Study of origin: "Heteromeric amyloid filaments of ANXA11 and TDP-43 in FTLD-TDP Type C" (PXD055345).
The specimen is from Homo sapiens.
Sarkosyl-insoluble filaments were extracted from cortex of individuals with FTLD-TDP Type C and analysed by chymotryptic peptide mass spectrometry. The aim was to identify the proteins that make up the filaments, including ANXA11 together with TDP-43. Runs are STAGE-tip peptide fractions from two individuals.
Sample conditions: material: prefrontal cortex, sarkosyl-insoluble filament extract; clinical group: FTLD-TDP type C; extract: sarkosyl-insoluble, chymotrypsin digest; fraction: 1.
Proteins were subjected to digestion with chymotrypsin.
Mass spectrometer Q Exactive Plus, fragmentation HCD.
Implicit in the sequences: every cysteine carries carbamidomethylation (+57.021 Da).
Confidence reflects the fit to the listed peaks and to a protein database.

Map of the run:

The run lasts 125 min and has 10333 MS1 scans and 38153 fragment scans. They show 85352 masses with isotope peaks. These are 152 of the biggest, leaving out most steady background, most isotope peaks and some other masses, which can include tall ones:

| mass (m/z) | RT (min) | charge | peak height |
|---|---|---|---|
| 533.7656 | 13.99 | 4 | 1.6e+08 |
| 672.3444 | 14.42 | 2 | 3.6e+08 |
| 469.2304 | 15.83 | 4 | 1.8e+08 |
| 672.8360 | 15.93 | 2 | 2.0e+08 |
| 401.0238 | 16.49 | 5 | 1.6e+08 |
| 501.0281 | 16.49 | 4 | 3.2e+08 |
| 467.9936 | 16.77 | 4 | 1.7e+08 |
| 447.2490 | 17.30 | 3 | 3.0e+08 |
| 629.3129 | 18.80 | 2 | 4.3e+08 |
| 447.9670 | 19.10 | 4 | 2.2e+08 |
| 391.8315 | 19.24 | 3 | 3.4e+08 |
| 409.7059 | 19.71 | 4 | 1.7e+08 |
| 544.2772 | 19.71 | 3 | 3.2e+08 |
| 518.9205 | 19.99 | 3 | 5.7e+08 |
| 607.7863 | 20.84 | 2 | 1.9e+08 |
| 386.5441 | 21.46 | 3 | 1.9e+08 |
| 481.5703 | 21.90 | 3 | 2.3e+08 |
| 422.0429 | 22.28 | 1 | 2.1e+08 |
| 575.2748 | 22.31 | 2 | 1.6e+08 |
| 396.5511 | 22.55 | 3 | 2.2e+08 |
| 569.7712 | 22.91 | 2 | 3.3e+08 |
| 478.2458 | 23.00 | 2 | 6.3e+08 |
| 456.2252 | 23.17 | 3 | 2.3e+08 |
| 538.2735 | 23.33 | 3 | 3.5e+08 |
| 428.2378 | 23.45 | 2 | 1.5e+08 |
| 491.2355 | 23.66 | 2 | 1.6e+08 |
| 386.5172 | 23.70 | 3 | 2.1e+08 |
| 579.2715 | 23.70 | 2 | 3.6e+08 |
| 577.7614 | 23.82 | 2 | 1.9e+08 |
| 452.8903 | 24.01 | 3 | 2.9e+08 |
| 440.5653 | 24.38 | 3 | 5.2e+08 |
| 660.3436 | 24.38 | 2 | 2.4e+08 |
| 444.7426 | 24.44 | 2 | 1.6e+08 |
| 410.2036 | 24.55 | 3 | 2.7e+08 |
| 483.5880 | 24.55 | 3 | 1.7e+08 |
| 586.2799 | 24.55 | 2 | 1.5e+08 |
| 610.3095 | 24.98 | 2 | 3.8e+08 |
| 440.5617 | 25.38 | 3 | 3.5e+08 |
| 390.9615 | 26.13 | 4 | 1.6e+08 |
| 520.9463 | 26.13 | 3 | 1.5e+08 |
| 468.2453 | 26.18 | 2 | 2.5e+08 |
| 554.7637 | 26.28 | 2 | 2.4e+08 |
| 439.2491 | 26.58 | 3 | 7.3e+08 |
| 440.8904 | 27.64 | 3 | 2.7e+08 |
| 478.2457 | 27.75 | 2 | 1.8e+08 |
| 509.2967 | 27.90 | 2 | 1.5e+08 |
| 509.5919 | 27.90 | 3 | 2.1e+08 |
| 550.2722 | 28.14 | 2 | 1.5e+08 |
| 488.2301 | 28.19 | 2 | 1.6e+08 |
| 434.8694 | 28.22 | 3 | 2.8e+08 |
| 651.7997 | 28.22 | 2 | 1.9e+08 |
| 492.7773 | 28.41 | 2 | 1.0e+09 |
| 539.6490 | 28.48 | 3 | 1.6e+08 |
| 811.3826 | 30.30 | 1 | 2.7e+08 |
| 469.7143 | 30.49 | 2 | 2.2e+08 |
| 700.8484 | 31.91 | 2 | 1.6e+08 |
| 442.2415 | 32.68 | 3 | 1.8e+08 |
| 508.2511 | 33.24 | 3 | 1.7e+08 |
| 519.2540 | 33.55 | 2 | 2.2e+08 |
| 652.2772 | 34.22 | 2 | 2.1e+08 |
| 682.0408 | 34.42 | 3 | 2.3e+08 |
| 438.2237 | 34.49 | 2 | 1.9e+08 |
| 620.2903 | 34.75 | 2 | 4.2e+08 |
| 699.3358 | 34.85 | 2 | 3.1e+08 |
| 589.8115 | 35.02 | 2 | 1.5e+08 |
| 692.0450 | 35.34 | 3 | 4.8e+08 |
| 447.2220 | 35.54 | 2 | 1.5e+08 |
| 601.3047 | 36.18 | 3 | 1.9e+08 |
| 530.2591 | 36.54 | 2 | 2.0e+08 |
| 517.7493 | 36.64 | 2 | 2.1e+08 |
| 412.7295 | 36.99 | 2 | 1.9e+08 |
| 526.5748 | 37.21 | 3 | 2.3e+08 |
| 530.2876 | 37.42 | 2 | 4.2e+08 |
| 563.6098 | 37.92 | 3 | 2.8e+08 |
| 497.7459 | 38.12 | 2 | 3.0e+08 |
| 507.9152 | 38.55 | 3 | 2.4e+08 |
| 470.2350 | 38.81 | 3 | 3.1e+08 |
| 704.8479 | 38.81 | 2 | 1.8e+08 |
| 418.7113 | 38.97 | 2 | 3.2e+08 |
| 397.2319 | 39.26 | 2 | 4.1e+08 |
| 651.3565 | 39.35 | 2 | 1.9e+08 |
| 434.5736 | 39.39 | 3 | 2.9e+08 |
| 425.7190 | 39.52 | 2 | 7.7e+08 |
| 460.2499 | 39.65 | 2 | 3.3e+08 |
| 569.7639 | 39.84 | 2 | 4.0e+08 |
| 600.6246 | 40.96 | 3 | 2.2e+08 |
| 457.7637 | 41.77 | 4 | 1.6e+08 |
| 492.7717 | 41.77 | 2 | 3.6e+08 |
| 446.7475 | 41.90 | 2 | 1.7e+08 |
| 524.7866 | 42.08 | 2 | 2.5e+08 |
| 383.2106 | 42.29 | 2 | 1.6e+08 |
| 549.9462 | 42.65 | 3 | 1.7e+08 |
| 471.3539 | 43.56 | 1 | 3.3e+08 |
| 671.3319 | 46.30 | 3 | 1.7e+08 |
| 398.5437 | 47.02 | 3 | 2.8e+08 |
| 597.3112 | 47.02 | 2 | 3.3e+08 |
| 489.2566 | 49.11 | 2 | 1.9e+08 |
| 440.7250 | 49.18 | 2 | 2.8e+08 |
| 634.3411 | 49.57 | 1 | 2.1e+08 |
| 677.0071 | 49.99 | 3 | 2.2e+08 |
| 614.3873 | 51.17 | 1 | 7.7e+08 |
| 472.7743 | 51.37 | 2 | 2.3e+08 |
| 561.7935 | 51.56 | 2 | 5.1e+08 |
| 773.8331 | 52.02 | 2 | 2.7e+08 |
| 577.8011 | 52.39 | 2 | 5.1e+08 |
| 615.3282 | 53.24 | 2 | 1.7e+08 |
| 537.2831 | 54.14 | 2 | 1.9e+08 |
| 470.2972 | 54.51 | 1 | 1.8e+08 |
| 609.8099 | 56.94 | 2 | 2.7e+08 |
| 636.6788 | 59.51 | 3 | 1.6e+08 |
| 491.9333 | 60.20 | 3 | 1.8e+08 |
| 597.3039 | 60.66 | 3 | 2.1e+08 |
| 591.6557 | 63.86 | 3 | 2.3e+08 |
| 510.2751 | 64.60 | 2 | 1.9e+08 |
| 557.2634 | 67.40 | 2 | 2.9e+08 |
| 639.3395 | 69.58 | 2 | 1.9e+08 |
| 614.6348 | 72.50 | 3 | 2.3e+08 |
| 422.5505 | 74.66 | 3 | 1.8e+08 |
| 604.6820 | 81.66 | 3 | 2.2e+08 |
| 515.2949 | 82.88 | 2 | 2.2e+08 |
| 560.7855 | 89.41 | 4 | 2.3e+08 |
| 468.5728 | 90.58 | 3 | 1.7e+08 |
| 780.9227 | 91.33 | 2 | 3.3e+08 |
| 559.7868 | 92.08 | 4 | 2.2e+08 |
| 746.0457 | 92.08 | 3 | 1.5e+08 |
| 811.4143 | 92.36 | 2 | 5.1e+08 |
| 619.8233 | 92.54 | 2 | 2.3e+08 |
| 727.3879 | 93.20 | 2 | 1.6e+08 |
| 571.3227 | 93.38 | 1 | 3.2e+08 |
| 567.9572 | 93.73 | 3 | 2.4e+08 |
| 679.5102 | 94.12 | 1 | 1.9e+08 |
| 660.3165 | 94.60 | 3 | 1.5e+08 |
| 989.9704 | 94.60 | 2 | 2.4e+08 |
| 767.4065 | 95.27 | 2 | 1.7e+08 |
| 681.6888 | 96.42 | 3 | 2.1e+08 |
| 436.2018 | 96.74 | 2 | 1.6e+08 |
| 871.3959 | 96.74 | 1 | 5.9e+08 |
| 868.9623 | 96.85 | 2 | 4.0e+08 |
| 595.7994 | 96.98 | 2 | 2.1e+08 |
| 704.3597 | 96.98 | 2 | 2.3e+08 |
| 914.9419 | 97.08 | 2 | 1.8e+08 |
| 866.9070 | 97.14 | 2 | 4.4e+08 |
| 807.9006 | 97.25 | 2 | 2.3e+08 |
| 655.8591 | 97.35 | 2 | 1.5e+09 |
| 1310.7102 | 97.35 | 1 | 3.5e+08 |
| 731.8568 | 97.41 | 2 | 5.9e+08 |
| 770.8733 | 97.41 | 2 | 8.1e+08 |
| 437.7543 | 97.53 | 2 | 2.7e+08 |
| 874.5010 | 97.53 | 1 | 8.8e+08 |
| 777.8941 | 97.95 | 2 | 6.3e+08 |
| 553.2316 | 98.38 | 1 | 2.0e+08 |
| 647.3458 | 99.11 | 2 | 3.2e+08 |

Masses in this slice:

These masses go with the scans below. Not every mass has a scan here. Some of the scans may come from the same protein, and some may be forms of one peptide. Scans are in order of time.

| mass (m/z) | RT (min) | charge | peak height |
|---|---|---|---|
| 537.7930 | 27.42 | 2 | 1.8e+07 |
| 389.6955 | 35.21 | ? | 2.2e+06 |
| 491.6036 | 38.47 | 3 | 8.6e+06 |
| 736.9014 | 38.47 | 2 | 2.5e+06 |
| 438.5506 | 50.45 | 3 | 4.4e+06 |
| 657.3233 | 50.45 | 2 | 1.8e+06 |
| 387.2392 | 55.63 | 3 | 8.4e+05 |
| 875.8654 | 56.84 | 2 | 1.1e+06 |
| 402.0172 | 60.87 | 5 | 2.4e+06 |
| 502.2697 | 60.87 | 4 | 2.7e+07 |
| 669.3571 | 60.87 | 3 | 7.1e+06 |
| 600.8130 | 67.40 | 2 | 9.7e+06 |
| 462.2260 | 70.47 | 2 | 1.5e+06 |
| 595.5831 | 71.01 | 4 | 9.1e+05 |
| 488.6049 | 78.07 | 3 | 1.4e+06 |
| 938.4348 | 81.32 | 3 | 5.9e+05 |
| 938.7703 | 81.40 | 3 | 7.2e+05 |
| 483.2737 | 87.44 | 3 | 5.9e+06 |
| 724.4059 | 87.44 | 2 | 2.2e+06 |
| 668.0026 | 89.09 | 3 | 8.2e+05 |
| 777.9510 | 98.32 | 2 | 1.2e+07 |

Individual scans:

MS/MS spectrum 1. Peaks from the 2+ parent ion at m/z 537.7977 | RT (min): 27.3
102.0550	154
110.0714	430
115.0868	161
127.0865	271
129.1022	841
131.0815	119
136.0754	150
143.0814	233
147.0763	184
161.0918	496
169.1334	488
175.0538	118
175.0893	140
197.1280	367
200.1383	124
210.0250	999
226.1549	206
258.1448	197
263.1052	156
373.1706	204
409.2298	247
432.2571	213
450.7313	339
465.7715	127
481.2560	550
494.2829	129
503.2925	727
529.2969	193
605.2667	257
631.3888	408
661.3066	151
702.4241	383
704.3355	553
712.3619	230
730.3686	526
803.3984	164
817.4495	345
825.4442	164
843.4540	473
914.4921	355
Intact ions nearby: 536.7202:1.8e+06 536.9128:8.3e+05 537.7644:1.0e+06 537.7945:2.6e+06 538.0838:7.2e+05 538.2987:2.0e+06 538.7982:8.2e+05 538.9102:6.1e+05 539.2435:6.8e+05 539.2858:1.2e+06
Top candidate: SGLDAKASGRL [0.99]
Source protein: Excitatory amino acid transporter 2 (SLC1A2, P43004)
Annotation:
503.2925 → y5
730.3686 → b8
631.3888 → y6
702.4241 → y7
817.4495 → y8
409.2298 → y8 2+
712.3619 → b8-H2O
432.2571 → y4
373.1706 → b4
258.1448 → b3
494.2829 → y10 2+
465.7715 → y9 2+

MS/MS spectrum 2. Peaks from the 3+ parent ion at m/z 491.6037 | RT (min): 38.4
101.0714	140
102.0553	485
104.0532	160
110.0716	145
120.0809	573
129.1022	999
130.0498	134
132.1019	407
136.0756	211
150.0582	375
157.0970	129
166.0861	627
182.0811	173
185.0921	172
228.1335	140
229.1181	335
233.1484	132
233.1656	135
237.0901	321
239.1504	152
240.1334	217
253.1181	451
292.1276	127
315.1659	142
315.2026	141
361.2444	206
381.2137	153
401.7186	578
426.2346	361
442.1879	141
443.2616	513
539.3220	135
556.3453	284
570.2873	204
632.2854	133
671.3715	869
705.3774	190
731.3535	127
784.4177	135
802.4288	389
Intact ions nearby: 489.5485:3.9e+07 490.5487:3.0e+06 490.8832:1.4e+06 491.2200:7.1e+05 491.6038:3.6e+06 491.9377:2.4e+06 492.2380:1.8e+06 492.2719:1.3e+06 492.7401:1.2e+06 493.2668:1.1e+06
Top candidate: KSVQIDPSEQKTL [0.99]
Source protein: Isoform 2 of Ankyrin repeat and sterile alpha motif domain-containing protein 1B (ANKS1B, Q7Z6G8-2) (or a close relative)
Annotation:
671.3715 → b6
401.7186 → y7 2+
443.2616 → b4
102.0553 → Imm-E
132.1019 → y1
802.4288 → y7
426.2346 → b4-NH3
556.3453 → b5
361.2444 → y3
570.2873 → int PSEQK
705.3774 → y6
315.1659 → int SVQ
315.2026 → b3
101.0714 → Imm-Q
539.3220 → b5-NH3
784.4177 → y7-H2O
233.1484 → y2

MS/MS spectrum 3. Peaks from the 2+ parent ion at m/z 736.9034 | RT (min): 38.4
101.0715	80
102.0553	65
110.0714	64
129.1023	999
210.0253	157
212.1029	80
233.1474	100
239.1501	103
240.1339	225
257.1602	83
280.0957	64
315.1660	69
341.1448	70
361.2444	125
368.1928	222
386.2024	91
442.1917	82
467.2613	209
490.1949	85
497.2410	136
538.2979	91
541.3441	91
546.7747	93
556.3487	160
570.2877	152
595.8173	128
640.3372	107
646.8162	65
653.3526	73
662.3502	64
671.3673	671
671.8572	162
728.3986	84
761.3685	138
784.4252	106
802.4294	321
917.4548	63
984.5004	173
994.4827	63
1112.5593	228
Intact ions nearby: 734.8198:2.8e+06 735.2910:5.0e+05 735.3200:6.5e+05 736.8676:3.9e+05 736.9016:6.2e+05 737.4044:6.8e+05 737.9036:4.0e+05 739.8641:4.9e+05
Same neutral mass as scan 2, at another charge and at about the same time. Recurring here: scan 2's b5, b6, y2, y3 and y7.
Top candidate: KSVQIDPSEQKTL [0.90]
Source protein: Isoform 2 of Ankyrin repeat and sterile alpha motif domain-containing protein 1B (ANKS1B, Q7Z6G8-2) (or a close relative)
Annotation:
671.3673 → b6
802.4294 → y7
1112.5593 → b10
368.1928 → int EQK-H2O
984.5004 → b9
556.3487 → b5
570.2877 → int PSEQK
361.2444 → y3
784.4252 → y7-H2O
233.1474 → y2
386.2024 → int EQK
442.1917 → int PSEQ
101.0715 → Imm-Q
653.3526 → b6-H2O
315.1660 → int SVQ
102.0553 → Imm-E
662.3502 → b12-H2O 2+
917.4548 → y8

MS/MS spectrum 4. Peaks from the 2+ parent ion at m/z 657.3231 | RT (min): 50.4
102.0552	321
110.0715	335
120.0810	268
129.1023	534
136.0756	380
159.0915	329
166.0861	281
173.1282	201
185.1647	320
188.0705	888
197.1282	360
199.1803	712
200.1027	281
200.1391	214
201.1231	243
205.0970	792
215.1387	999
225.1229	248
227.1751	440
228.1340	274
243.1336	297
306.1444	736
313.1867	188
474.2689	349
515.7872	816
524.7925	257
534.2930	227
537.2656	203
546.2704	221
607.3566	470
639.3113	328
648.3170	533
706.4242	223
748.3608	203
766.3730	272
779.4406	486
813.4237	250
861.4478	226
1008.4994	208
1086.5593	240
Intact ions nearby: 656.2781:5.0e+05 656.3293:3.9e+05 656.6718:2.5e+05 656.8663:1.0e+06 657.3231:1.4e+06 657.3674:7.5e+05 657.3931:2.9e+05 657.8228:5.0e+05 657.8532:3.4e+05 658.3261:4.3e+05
Top candidate: ELEEHKIETW [0.99]
Source protein: 5'-AMP-activated protein kinase subunit gamma-1 (PRKAG1, P54619) (or a close relative)
Annotation:
215.1387 → a2
205.0970 → y1
306.1444 → y2
648.3170 → precursor-H2O 2+
110.0715 → Imm-H
159.0915 → Imm-W
102.0552 → a1
243.1336 → b2
766.3730 → b6
813.4237 → y6
225.1229 → b2-H2O
861.4478 → b7-H2O
546.2704 → b9-H2O 2+
1008.4994 → b8
748.3608 → b6-H2O

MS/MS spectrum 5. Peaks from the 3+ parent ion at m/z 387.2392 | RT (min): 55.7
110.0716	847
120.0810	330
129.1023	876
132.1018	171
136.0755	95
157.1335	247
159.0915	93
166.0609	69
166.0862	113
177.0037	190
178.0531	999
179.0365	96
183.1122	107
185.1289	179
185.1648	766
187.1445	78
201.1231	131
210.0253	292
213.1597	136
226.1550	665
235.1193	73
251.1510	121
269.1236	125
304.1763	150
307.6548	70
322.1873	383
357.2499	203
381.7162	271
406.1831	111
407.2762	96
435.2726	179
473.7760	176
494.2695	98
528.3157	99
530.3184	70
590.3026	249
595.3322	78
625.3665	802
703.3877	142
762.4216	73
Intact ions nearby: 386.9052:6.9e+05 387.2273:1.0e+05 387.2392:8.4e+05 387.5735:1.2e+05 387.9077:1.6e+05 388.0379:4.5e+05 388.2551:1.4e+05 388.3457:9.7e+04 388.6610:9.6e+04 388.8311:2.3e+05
Top candidate: VLAIHPGNPKL isolated at M+1 [0.99]
Source protein: Excitatory amino acid transporter 2 (SLC1A2, P43004)
Annotation:
110.0716 → Imm-H
625.3665 → y6
185.1648 → a2
322.1873 → int AIH
381.7162 → y7 2+
357.2499 → y3
435.2726 → int LAIH
473.7760 → y9 2+
132.1018 → y1
213.1597 → b2
269.1236 → int PGN
406.1831 → int HPGN
528.3157 → y5
494.2695 → int PGNPK
762.4216 → y7
530.3184 → y10 2+

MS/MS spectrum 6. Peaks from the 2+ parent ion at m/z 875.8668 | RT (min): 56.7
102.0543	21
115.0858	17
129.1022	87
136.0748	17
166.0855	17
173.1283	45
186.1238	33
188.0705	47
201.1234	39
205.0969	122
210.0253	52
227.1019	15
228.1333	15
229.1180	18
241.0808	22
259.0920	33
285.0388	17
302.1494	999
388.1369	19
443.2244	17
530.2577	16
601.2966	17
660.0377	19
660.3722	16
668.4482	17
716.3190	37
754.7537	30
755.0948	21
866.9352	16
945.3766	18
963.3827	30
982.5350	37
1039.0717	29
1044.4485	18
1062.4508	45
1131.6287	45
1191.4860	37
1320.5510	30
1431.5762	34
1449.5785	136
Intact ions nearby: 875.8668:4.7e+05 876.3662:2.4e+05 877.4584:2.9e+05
Top candidate: AAN(deam)GKSADCSVEEEPW [0.90]
Source protein: Excitatory amino acid transporter 2 (SLC1A2, P43004)
Annotation:
302.1494 → y2
1449.5785 → b14
205.0969 → y1
1062.4508 → b11
201.1234 → int VE-CO
716.3190 → b8
1191.4860 → b12
1431.5762 → b14-H2O
186.1238 → int GK
259.0920 → int EE
963.3827 → b10
241.0808 → b3-NH3
102.0543 → Imm-E
388.1369 → int EEE
1044.4485 → b11-H2O
945.3766 → b10-H2O
229.1180 → int VE
601.2966 → b7
115.0858 → a2
443.2244 → b5
530.2577 → b6
227.1019 → int EP

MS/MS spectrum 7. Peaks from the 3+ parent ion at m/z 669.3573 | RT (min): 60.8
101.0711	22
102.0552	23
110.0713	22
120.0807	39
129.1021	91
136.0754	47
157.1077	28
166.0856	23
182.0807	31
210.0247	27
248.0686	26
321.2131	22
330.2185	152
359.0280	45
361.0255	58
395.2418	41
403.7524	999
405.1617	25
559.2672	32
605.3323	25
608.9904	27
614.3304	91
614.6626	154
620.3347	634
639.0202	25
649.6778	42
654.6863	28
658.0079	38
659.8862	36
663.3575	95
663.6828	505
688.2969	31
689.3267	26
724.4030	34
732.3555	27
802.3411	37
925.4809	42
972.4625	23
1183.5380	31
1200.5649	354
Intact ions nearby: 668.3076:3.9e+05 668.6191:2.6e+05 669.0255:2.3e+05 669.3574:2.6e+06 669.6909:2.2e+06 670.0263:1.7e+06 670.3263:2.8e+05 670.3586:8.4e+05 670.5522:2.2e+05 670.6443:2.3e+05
Top candidate: RCLEENLGIDKRVTRF [0.90]
Source protein: Excitatory amino acid transporter 2 (SLC1A2, P43004)
Annotation:
403.7524 → y6 2+
663.6828 → precursor-NH3 3+
1200.5649 → b10
663.3575 → precursor-H2O 3+
925.4809 → y15 2+
395.2418 → y6-NH3 2+
120.0807 → Imm-F
802.3411 → b6
659.8862 → y11 2+
724.4030 → y12 2+
559.2672 → b4
1183.5380 → b10-NH3
688.2969 → b5
102.0552 → Imm-E
166.0856 → y1
972.4625 → b8

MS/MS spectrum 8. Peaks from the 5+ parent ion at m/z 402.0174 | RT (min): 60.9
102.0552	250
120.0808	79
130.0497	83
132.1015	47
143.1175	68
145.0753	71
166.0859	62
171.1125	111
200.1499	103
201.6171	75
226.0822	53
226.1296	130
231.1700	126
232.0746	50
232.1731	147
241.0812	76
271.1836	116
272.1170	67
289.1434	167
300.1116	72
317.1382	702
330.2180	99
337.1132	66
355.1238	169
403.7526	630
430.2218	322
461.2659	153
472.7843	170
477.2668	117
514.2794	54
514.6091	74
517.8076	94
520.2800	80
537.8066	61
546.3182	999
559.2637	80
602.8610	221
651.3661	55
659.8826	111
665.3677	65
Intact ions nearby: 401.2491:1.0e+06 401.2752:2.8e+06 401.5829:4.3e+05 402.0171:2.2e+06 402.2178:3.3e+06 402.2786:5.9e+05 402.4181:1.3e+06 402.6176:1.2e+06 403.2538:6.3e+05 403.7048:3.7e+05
Same neutral mass as scan 7, at another charge and at about the same time. The peaks in common include that scan's b4, y1, y6 2+ and y11 2+.
Top candidate: RCLEENLGIDKRVTRF [0.99]
Source protein: Excitatory amino acid transporter 2 (SLC1A2, P43004)
Annotation:
546.3182 → y9 2+
317.1382 → b2
403.7526 → y6 2+
430.2218 → b3
102.0552 → Imm-E
602.8610 → y10 2+
289.1434 → a2
461.2659 → y7 2+
171.1125 → int LG
659.8826 → y11 2+
517.8076 → y8 2+
559.2637 → b4
120.0808 → Imm-F
300.1116 → b2-NH3
143.1175 → int LG-CO
166.0859 → y1
537.8066 → y9-NH3 2+
651.3661 → y11-NH3 2+

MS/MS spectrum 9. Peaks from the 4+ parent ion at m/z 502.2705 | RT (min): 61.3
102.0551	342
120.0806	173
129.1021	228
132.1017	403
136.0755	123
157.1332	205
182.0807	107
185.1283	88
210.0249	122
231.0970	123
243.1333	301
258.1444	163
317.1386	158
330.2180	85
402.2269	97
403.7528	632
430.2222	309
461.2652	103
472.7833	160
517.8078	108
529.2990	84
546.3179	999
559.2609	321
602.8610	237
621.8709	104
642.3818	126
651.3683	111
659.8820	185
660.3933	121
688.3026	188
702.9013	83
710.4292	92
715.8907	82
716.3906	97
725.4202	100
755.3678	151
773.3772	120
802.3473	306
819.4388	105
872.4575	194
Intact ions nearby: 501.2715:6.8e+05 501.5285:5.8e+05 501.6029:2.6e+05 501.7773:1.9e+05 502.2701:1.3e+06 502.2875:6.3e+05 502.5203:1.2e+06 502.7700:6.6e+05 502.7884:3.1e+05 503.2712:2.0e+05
Same neutral mass as scan 8, at another charge and at about the same time. Recurring here: that scan's b3, b4, y6 2+, y7 2+, y8 2+, y9 2+, y10 2+ and y11 2+.
Top candidate: RCLEENLGIDKRVTRF [0.99]
Source protein: Excitatory amino acid transporter 2 (SLC1A2, P43004)
Annotation:
546.3179 → y9 2+
403.7528 → y6 2+
102.0551 → Imm-E
559.2609 → b4
430.2222 → b3
802.3473 → b6
243.1333 → int LE
602.8610 → y10 2+
688.3026 → b5
659.8820 → y11 2+
120.0806 → Imm-F
317.1386 → b2
660.3933 → y5-H2O
651.3683 → y11-NH3 2+
517.8078 → y8 2+
461.2652 → y7 2+
402.2269 → a3
716.3906 → y12-NH3 2+ 13C
715.8907 → y12-NH3 2+

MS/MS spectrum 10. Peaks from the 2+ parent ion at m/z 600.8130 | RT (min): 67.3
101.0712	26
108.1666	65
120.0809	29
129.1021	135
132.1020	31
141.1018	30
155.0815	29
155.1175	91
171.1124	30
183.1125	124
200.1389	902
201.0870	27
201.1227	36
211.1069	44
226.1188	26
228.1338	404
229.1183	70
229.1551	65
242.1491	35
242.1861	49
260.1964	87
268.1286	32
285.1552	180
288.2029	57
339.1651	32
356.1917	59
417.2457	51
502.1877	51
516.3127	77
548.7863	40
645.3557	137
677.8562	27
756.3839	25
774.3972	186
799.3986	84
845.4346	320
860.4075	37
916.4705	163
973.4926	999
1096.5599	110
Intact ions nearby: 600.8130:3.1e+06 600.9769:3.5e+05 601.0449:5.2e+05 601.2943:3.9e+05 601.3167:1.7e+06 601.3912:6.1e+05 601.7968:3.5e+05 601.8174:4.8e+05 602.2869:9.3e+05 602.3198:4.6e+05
Top candidate: NLGAAEEVERL [0.99]
Source protein: Phosphatase and actin regulator 1 (PHACTR1, Q9C0D0)
Annotation:
973.4926 → y9
200.1389 → a2
228.1338 → b2
845.4346 → y7
774.3972 → y6
285.1552 → b3
916.4705 → y8
645.3557 → y5
516.3127 → y4
229.1183 → int EV
356.1917 → b4
288.2029 → y2
417.2457 → y3
211.1069 → b2-NH3
201.1227 → int EV-CO
242.1491 → int LGA
268.1286 → b3-NH3
339.1651 → b4-NH3
132.1020 → y1
171.1124 → int LG
201.0870 → int AE
756.3839 → y6-H2O

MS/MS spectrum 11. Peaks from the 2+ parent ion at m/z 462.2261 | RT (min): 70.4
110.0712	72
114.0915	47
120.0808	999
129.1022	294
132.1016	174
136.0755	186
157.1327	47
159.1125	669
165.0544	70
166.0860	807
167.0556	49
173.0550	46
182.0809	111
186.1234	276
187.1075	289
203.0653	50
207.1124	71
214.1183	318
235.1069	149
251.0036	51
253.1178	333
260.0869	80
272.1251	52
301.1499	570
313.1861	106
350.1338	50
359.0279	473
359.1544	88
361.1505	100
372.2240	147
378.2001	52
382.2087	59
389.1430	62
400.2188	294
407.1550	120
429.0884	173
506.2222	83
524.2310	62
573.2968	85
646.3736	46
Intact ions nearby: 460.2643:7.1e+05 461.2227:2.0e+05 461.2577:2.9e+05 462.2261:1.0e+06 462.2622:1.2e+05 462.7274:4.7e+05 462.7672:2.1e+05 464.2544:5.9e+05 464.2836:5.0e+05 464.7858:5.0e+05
Top candidate: SVNVVGDSF [0.99]
Source protein: Excitatory amino acid transporter 2 (SLC1A2, P43004)
Annotation:
120.0808 → Imm-F
166.0860 → y1
159.1125 → a2
301.1499 → b3
253.1178 → y2
214.1183 → int VN
400.2188 → b4
187.1075 → b2
186.1234 → int VN-CO
235.1069 → y2-H2O
372.2240 → a4
407.1550 → y4-H2O
313.1861 → int VNV
359.1544 → int VGDS
506.2222 → y5-H2O
260.0869 → int GDS
524.2310 → y5
382.2087 → b4-H2O
272.1251 → int VGD
203.0653 → int DS
350.1338 → y3-H2O
173.0550 → int GD

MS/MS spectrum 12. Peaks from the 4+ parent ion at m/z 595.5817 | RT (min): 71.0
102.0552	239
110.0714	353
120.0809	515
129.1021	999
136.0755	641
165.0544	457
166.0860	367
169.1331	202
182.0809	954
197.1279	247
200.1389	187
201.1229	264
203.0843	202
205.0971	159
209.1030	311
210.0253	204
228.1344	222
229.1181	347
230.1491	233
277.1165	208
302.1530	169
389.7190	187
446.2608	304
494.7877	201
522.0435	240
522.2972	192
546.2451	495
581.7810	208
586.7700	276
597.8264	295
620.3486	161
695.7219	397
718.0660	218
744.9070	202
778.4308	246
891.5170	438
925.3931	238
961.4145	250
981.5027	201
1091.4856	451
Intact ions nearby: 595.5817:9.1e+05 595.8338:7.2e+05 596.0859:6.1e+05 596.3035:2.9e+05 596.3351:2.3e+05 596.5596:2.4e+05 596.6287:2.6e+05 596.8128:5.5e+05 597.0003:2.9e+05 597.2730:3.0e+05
Top candidate: VQHRVSALPVVDEKGRVVDIY [0.90]
Source protein: 5'-AMP-activated protein kinase subunit gamma-1 (PRKAG1, P54619)
Annotation:
182.0809 → y1
136.0755 → Imm-Y
891.5170 → b8
695.7219 → b19 3+
110.0714 → Imm-H
446.2608 → b8 2+
778.4308 → b7
102.0552 → Imm-E
228.1344 → b2
718.0660 → y19 3+
744.9070 → y13 2+
494.7877 → b9 2+
200.1389 → a2
389.7190 → b7 2+
620.3486 → y17 3+

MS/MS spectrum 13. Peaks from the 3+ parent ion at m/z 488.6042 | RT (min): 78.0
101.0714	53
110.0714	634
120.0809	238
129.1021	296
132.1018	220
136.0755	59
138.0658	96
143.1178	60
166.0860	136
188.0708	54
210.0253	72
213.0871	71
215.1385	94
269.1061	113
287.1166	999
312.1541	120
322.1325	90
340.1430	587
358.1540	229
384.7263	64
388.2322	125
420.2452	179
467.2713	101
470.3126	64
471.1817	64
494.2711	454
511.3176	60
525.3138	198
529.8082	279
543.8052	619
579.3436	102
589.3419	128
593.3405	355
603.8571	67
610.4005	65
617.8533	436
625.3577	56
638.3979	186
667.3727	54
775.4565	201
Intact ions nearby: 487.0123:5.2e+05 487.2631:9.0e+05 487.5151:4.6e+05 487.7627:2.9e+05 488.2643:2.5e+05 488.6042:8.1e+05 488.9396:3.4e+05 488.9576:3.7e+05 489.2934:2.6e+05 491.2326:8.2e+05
Top candidate: RLASPIHPDVVM(ox)L [0.99]
Source protein: Excitatory amino acid transporter 2 (SLC1A2, P43004)
Annotation:
110.0714 → Imm-H
543.8052 → b10 2+
494.2711 → b9 2+
593.3405 → b11 2+
132.1018 → y1
775.4565 → b7
525.3138 → b5
638.3979 → b6
388.2322 → b7 2+
312.1541 → int PDV
467.2713 → precursor-CH4SO 3+
215.1385 → y2-CH4SO
610.4005 → a6
625.3577 → y6-CH4SO

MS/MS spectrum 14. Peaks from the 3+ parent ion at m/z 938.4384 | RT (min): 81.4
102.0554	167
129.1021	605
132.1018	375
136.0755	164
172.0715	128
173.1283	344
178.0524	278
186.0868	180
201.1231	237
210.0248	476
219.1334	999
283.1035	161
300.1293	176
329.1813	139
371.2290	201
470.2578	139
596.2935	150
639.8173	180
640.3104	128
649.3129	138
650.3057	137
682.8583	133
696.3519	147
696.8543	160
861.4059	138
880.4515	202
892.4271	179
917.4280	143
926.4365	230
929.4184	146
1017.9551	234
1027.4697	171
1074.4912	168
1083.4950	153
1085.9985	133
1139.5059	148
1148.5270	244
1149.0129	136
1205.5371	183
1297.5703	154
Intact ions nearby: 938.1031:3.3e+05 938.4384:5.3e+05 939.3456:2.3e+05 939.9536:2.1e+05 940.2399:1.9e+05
Top candidate: KEIYDKDGELSISNEEDSLENGQSL isolated at M+1 [0.85]; or KEIYDKDGELSISNEEDSLEN(deam)GQSL [0.05]
A deamidated peptide is hard to tell from a heavier isotope of the unmodified one.
Source protein: Phosphatase and actin regulator 1 (PHACTR1, Q9C0D0)
Annotation, assuming the first:
219.1334 → y2
132.1018 → y1
201.1231 → y2-H2O
1017.9551 → b18-H2O 2+
371.2290 → b3
639.8173 → b11 2+
186.0868 → int GQ
892.4271 → b7
300.1293 → int NGQ
1074.4912 → b19-H2O 2+
102.0554 → Imm-E
136.0755 → Imm-Y
696.8543 → b12 2+ 13C
1297.5703 → b23 2+
1083.4950 → b19 2+
596.2935 → b10 2+
1139.5059 → b20-NH3 2+
696.3519 → b12 2+
917.4280 → b16-NH3 2+
329.1813 → y3-H2O
861.4059 → b15 2+
649.3129 → b5
172.0715 → int NG

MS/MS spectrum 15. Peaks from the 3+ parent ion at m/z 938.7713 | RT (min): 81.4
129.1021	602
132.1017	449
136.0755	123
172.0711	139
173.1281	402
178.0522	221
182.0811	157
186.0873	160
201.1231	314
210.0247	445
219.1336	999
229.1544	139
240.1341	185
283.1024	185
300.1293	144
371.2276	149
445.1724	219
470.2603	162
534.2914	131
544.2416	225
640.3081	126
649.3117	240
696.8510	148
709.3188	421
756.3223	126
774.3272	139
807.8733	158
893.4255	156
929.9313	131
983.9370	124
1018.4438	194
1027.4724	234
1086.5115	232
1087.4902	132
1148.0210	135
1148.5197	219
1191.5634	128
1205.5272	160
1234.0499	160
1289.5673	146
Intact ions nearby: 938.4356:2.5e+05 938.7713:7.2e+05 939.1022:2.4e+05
Top candidate: KEIYDKDGELSISN(deam)EEDSLENGQSL isolated at M+1 [0.75]; or KEIYDKDGELSISNEEDSLEN(deam)GQSL isolated at M+1 [0.10]
Source protein: Phosphatase and actin regulator 1 (PHACTR1, Q9C0D0)
Annotation, assuming the first:
219.1336 → y2
132.1017 → y1
201.1231 → y2-H2O
649.3117 → b5
1148.5197 → b20 2+
1018.4438 → b18-H2O 2+
240.1341 → b2-H2O
186.0873 → int GQ
1234.0499 → b22 2+
371.2276 → b3
1289.5673 → b23-NH3 2+
300.1293 → int NGQ
172.0711 → int NG
534.2914 → b4
983.9370 → b17 2+
136.0755 → Imm-Y

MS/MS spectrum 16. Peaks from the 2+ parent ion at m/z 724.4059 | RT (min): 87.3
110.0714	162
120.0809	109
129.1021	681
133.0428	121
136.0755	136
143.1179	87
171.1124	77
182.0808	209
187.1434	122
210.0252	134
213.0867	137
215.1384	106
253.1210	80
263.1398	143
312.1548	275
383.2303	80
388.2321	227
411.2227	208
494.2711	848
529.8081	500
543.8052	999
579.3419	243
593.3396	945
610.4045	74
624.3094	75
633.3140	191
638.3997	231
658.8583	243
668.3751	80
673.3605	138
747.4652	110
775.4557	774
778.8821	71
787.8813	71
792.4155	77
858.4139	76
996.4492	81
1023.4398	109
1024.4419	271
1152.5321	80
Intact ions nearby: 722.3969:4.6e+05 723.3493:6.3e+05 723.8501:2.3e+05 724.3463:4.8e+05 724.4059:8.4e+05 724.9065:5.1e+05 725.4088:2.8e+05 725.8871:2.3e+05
Relative to scan 13, this peptide measures about 15.99 Da lighter. The peaks in common include scan 13's b6, b7, b7 2+, b9 2+, b10 2+ and b11 2+.
Top candidate: RLASPIHPDVVML [0.99]
Source protein: Excitatory amino acid transporter 2 (SLC1A2, P43004)
Annotation:
543.8052 → b10 2+
593.3396 → b11 2+
494.2711 → b9 2+
775.4557 → b7
312.1548 → int PDV
658.8583 → b12 2+
638.3997 → b6
388.2321 → b7 2+
411.2227 → int PDVV
110.0714 → Imm-H
263.1398 → y2
673.3605 → y6
213.0867 → int PD
747.4652 → a7
610.4045 → a6

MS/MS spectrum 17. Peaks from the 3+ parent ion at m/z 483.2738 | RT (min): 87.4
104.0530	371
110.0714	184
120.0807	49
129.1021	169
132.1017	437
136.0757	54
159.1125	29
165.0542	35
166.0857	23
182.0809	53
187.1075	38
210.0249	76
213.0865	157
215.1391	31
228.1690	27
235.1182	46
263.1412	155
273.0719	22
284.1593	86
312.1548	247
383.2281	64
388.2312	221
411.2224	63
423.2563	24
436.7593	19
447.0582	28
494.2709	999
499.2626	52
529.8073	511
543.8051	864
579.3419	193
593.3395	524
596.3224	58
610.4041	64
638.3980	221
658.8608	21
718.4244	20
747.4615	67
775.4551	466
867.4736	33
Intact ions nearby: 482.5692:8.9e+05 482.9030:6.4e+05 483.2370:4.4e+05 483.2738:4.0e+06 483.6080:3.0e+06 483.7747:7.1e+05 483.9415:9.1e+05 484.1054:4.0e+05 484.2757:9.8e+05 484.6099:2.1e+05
The same neutral mass as scan 16, in a different charge state and at about the same time. Recurring here: that scan's b6, b7, b7 2+, b9 2+, b10 2+, b11 2+, b12 2+ and y2.
Top candidate: RLASPIHPDVVML [0.99]
Source protein: Excitatory amino acid transporter 2 (SLC1A2, P43004)
Annotation:
494.2709 → b9 2+
543.8051 → b10 2+
593.3395 → b11 2+
775.4551 → b7
132.1017 → y1
104.0530 → Imm-M
312.1548 → int PDV
388.2312 → b7 2+
638.3980 → b6
110.0714 → Imm-H
213.0865 → int PD
263.1412 → y2
747.4615 → a7
610.4041 → a6
411.2224 → int PDVV
235.1182 → int HP
658.8608 → b12 2+
436.7593 → b8 2+

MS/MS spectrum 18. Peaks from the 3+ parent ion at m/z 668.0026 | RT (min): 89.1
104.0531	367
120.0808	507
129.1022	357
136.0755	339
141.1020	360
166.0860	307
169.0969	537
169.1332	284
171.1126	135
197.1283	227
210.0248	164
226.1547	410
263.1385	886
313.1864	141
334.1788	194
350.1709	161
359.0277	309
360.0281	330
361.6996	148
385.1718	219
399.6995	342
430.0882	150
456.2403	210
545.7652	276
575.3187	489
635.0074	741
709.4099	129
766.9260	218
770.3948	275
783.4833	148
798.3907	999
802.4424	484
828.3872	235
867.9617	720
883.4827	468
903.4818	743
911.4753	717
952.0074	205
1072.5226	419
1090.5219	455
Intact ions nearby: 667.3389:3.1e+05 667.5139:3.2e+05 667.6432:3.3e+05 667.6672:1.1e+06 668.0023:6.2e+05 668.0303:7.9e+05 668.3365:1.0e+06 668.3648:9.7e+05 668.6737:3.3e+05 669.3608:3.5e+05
Top candidate: VRPGEQMIPTADMPKSPF isolated at M+1 [0.90]
Source protein: Lysine-specific demethylase 9 (RSBN1, Q5VWQ0)
Annotation:
798.3907 → b7
263.1385 → y2
911.4753 → b8
120.0808 → b2-NH3 2+
575.3187 → y5
883.4827 → a8
1090.5219 → y10
226.1547 → int PK
104.0531 → Imm-M
399.6995 → b7 2+
166.0860 → y1
545.7652 → y10 2+
770.3948 → a7
385.1718 → int PTAD
456.2403 → b8 2+
334.1788 → b6 2+
350.1709 → y3
313.1864 → int PKS

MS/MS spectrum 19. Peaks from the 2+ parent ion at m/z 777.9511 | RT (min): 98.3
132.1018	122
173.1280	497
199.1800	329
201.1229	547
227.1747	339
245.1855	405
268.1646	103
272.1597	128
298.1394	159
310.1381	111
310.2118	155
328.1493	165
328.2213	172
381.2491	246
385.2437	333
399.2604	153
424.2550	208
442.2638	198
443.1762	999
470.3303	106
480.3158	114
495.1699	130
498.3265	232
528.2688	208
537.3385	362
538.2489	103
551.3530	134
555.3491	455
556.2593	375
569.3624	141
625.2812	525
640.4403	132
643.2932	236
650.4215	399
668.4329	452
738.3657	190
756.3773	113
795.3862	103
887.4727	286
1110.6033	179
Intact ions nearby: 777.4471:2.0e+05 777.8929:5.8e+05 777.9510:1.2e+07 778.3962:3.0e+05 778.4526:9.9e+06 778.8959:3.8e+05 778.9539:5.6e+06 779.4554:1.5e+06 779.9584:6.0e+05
Top candidate: ILTAVGLPTEDISLL [0.99]
Source protein: Excitatory amino acid transporter 2 (SLC1A2, P43004)
Annotation:
443.1762 → int PTED
201.1229 → int IS
173.1280 → int IS-CO
555.3491 → b6
668.4329 → b7
245.1855 → y2
650.4215 → b7-H2O
556.2593 → int PTEDI
537.3385 → b6-H2O
227.1747 → b2
385.2437 → int LTAV
199.1800 → a2
887.4727 → y8
381.2491 → b4-H2O
643.2932 → int PTEDIS
498.3265 → b5
1110.6033 → b11
328.2213 → b3
328.1493 → int PTE
310.2118 → b3-H2O
399.2604 → b4
640.4403 → a7
272.1597 → int TAV
132.1018 → y1
480.3158 → b5-H2O
310.1381 → int PTE-H2O
470.3303 → a5
268.1646 → int GLP

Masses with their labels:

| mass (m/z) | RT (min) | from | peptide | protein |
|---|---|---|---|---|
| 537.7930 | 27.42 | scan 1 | SGLDAKASGRL | SLC1A2 |
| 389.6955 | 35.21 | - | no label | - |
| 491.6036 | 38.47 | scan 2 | KSVQIDPSEQKTL | ANKS1B (or a close relative) |
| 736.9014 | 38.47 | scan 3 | KSVQIDPSEQKTL | ANKS1B (or a close relative) |
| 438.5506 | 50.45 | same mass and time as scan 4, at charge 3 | ELEEHKIETW | PRKAG1 (or a close relative) |
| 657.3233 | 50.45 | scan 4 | ELEEHKIETW | PRKAG1 (or a close relative) |
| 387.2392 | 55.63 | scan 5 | VLAIHPGNPKL isolated at M+1 | SLC1A2 |
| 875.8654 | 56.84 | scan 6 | AAN(deam)GKSADCSVEEEPW | SLC1A2 |
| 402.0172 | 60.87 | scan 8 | RCLEENLGIDKRVTRF | SLC1A2 |
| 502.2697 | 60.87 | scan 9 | RCLEENLGIDKRVTRF | SLC1A2 |
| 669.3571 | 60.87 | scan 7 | RCLEENLGIDKRVTRF | SLC1A2 |
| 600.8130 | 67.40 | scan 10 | NLGAAEEVERL | PHACTR1 |
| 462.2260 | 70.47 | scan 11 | SVNVVGDSF | SLC1A2 |
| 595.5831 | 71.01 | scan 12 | VQHRVSALPVVDEKGRVVDIY | PRKAG1 |
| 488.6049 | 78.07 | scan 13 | RLASPIHPDVVM(ox)L | SLC1A2 |
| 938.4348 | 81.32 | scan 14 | KEIYDKDGELSISNEEDSLENGQSL isolated at M+1 | PHACTR1 |
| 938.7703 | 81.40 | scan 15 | KEIYDKDGELSISN(deam)EEDSLENGQSL isolated at M+1 (uncertain) | PHACTR1 |
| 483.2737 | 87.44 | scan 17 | RLASPIHPDVVML | SLC1A2 |
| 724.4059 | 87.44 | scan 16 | RLASPIHPDVVML | SLC1A2 |
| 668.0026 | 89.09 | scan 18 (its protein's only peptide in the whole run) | VRPGEQMIPTADMPKSPF isolated at M+1 | RSBN1 (rests on one peptide) |
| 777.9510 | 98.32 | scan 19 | ILTAVGLPTEDISLL | SLC1A2 |

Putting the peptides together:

- Scans 1, 5, 6, 7, 8, 9, 11, 13, 16, 17 and 19: 7 peptides of Excitatory amino acid transporter 2 (SLC1A2, P43004). These scans cover residues 65-77, 106-116, 139-149, 373-388, 453-467, 480-488 and 555-570 of its 574 residues.
- Scans 4 and 12: 2 peptides of 5'-AMP-activated protein kinase subunit gamma-1 (PRKAG1, P54619). These scans cover residues 108-117 and 221-241 of its 331 residues. 1 of the peptides could also come from a close relative.
- Scans 10, 14 and 15: 2 peptides of Phosphatase and actin regulator 1 (PHACTR1, Q9C0D0). These scans cover residues 80-90 and 160-184 of its 580 residues.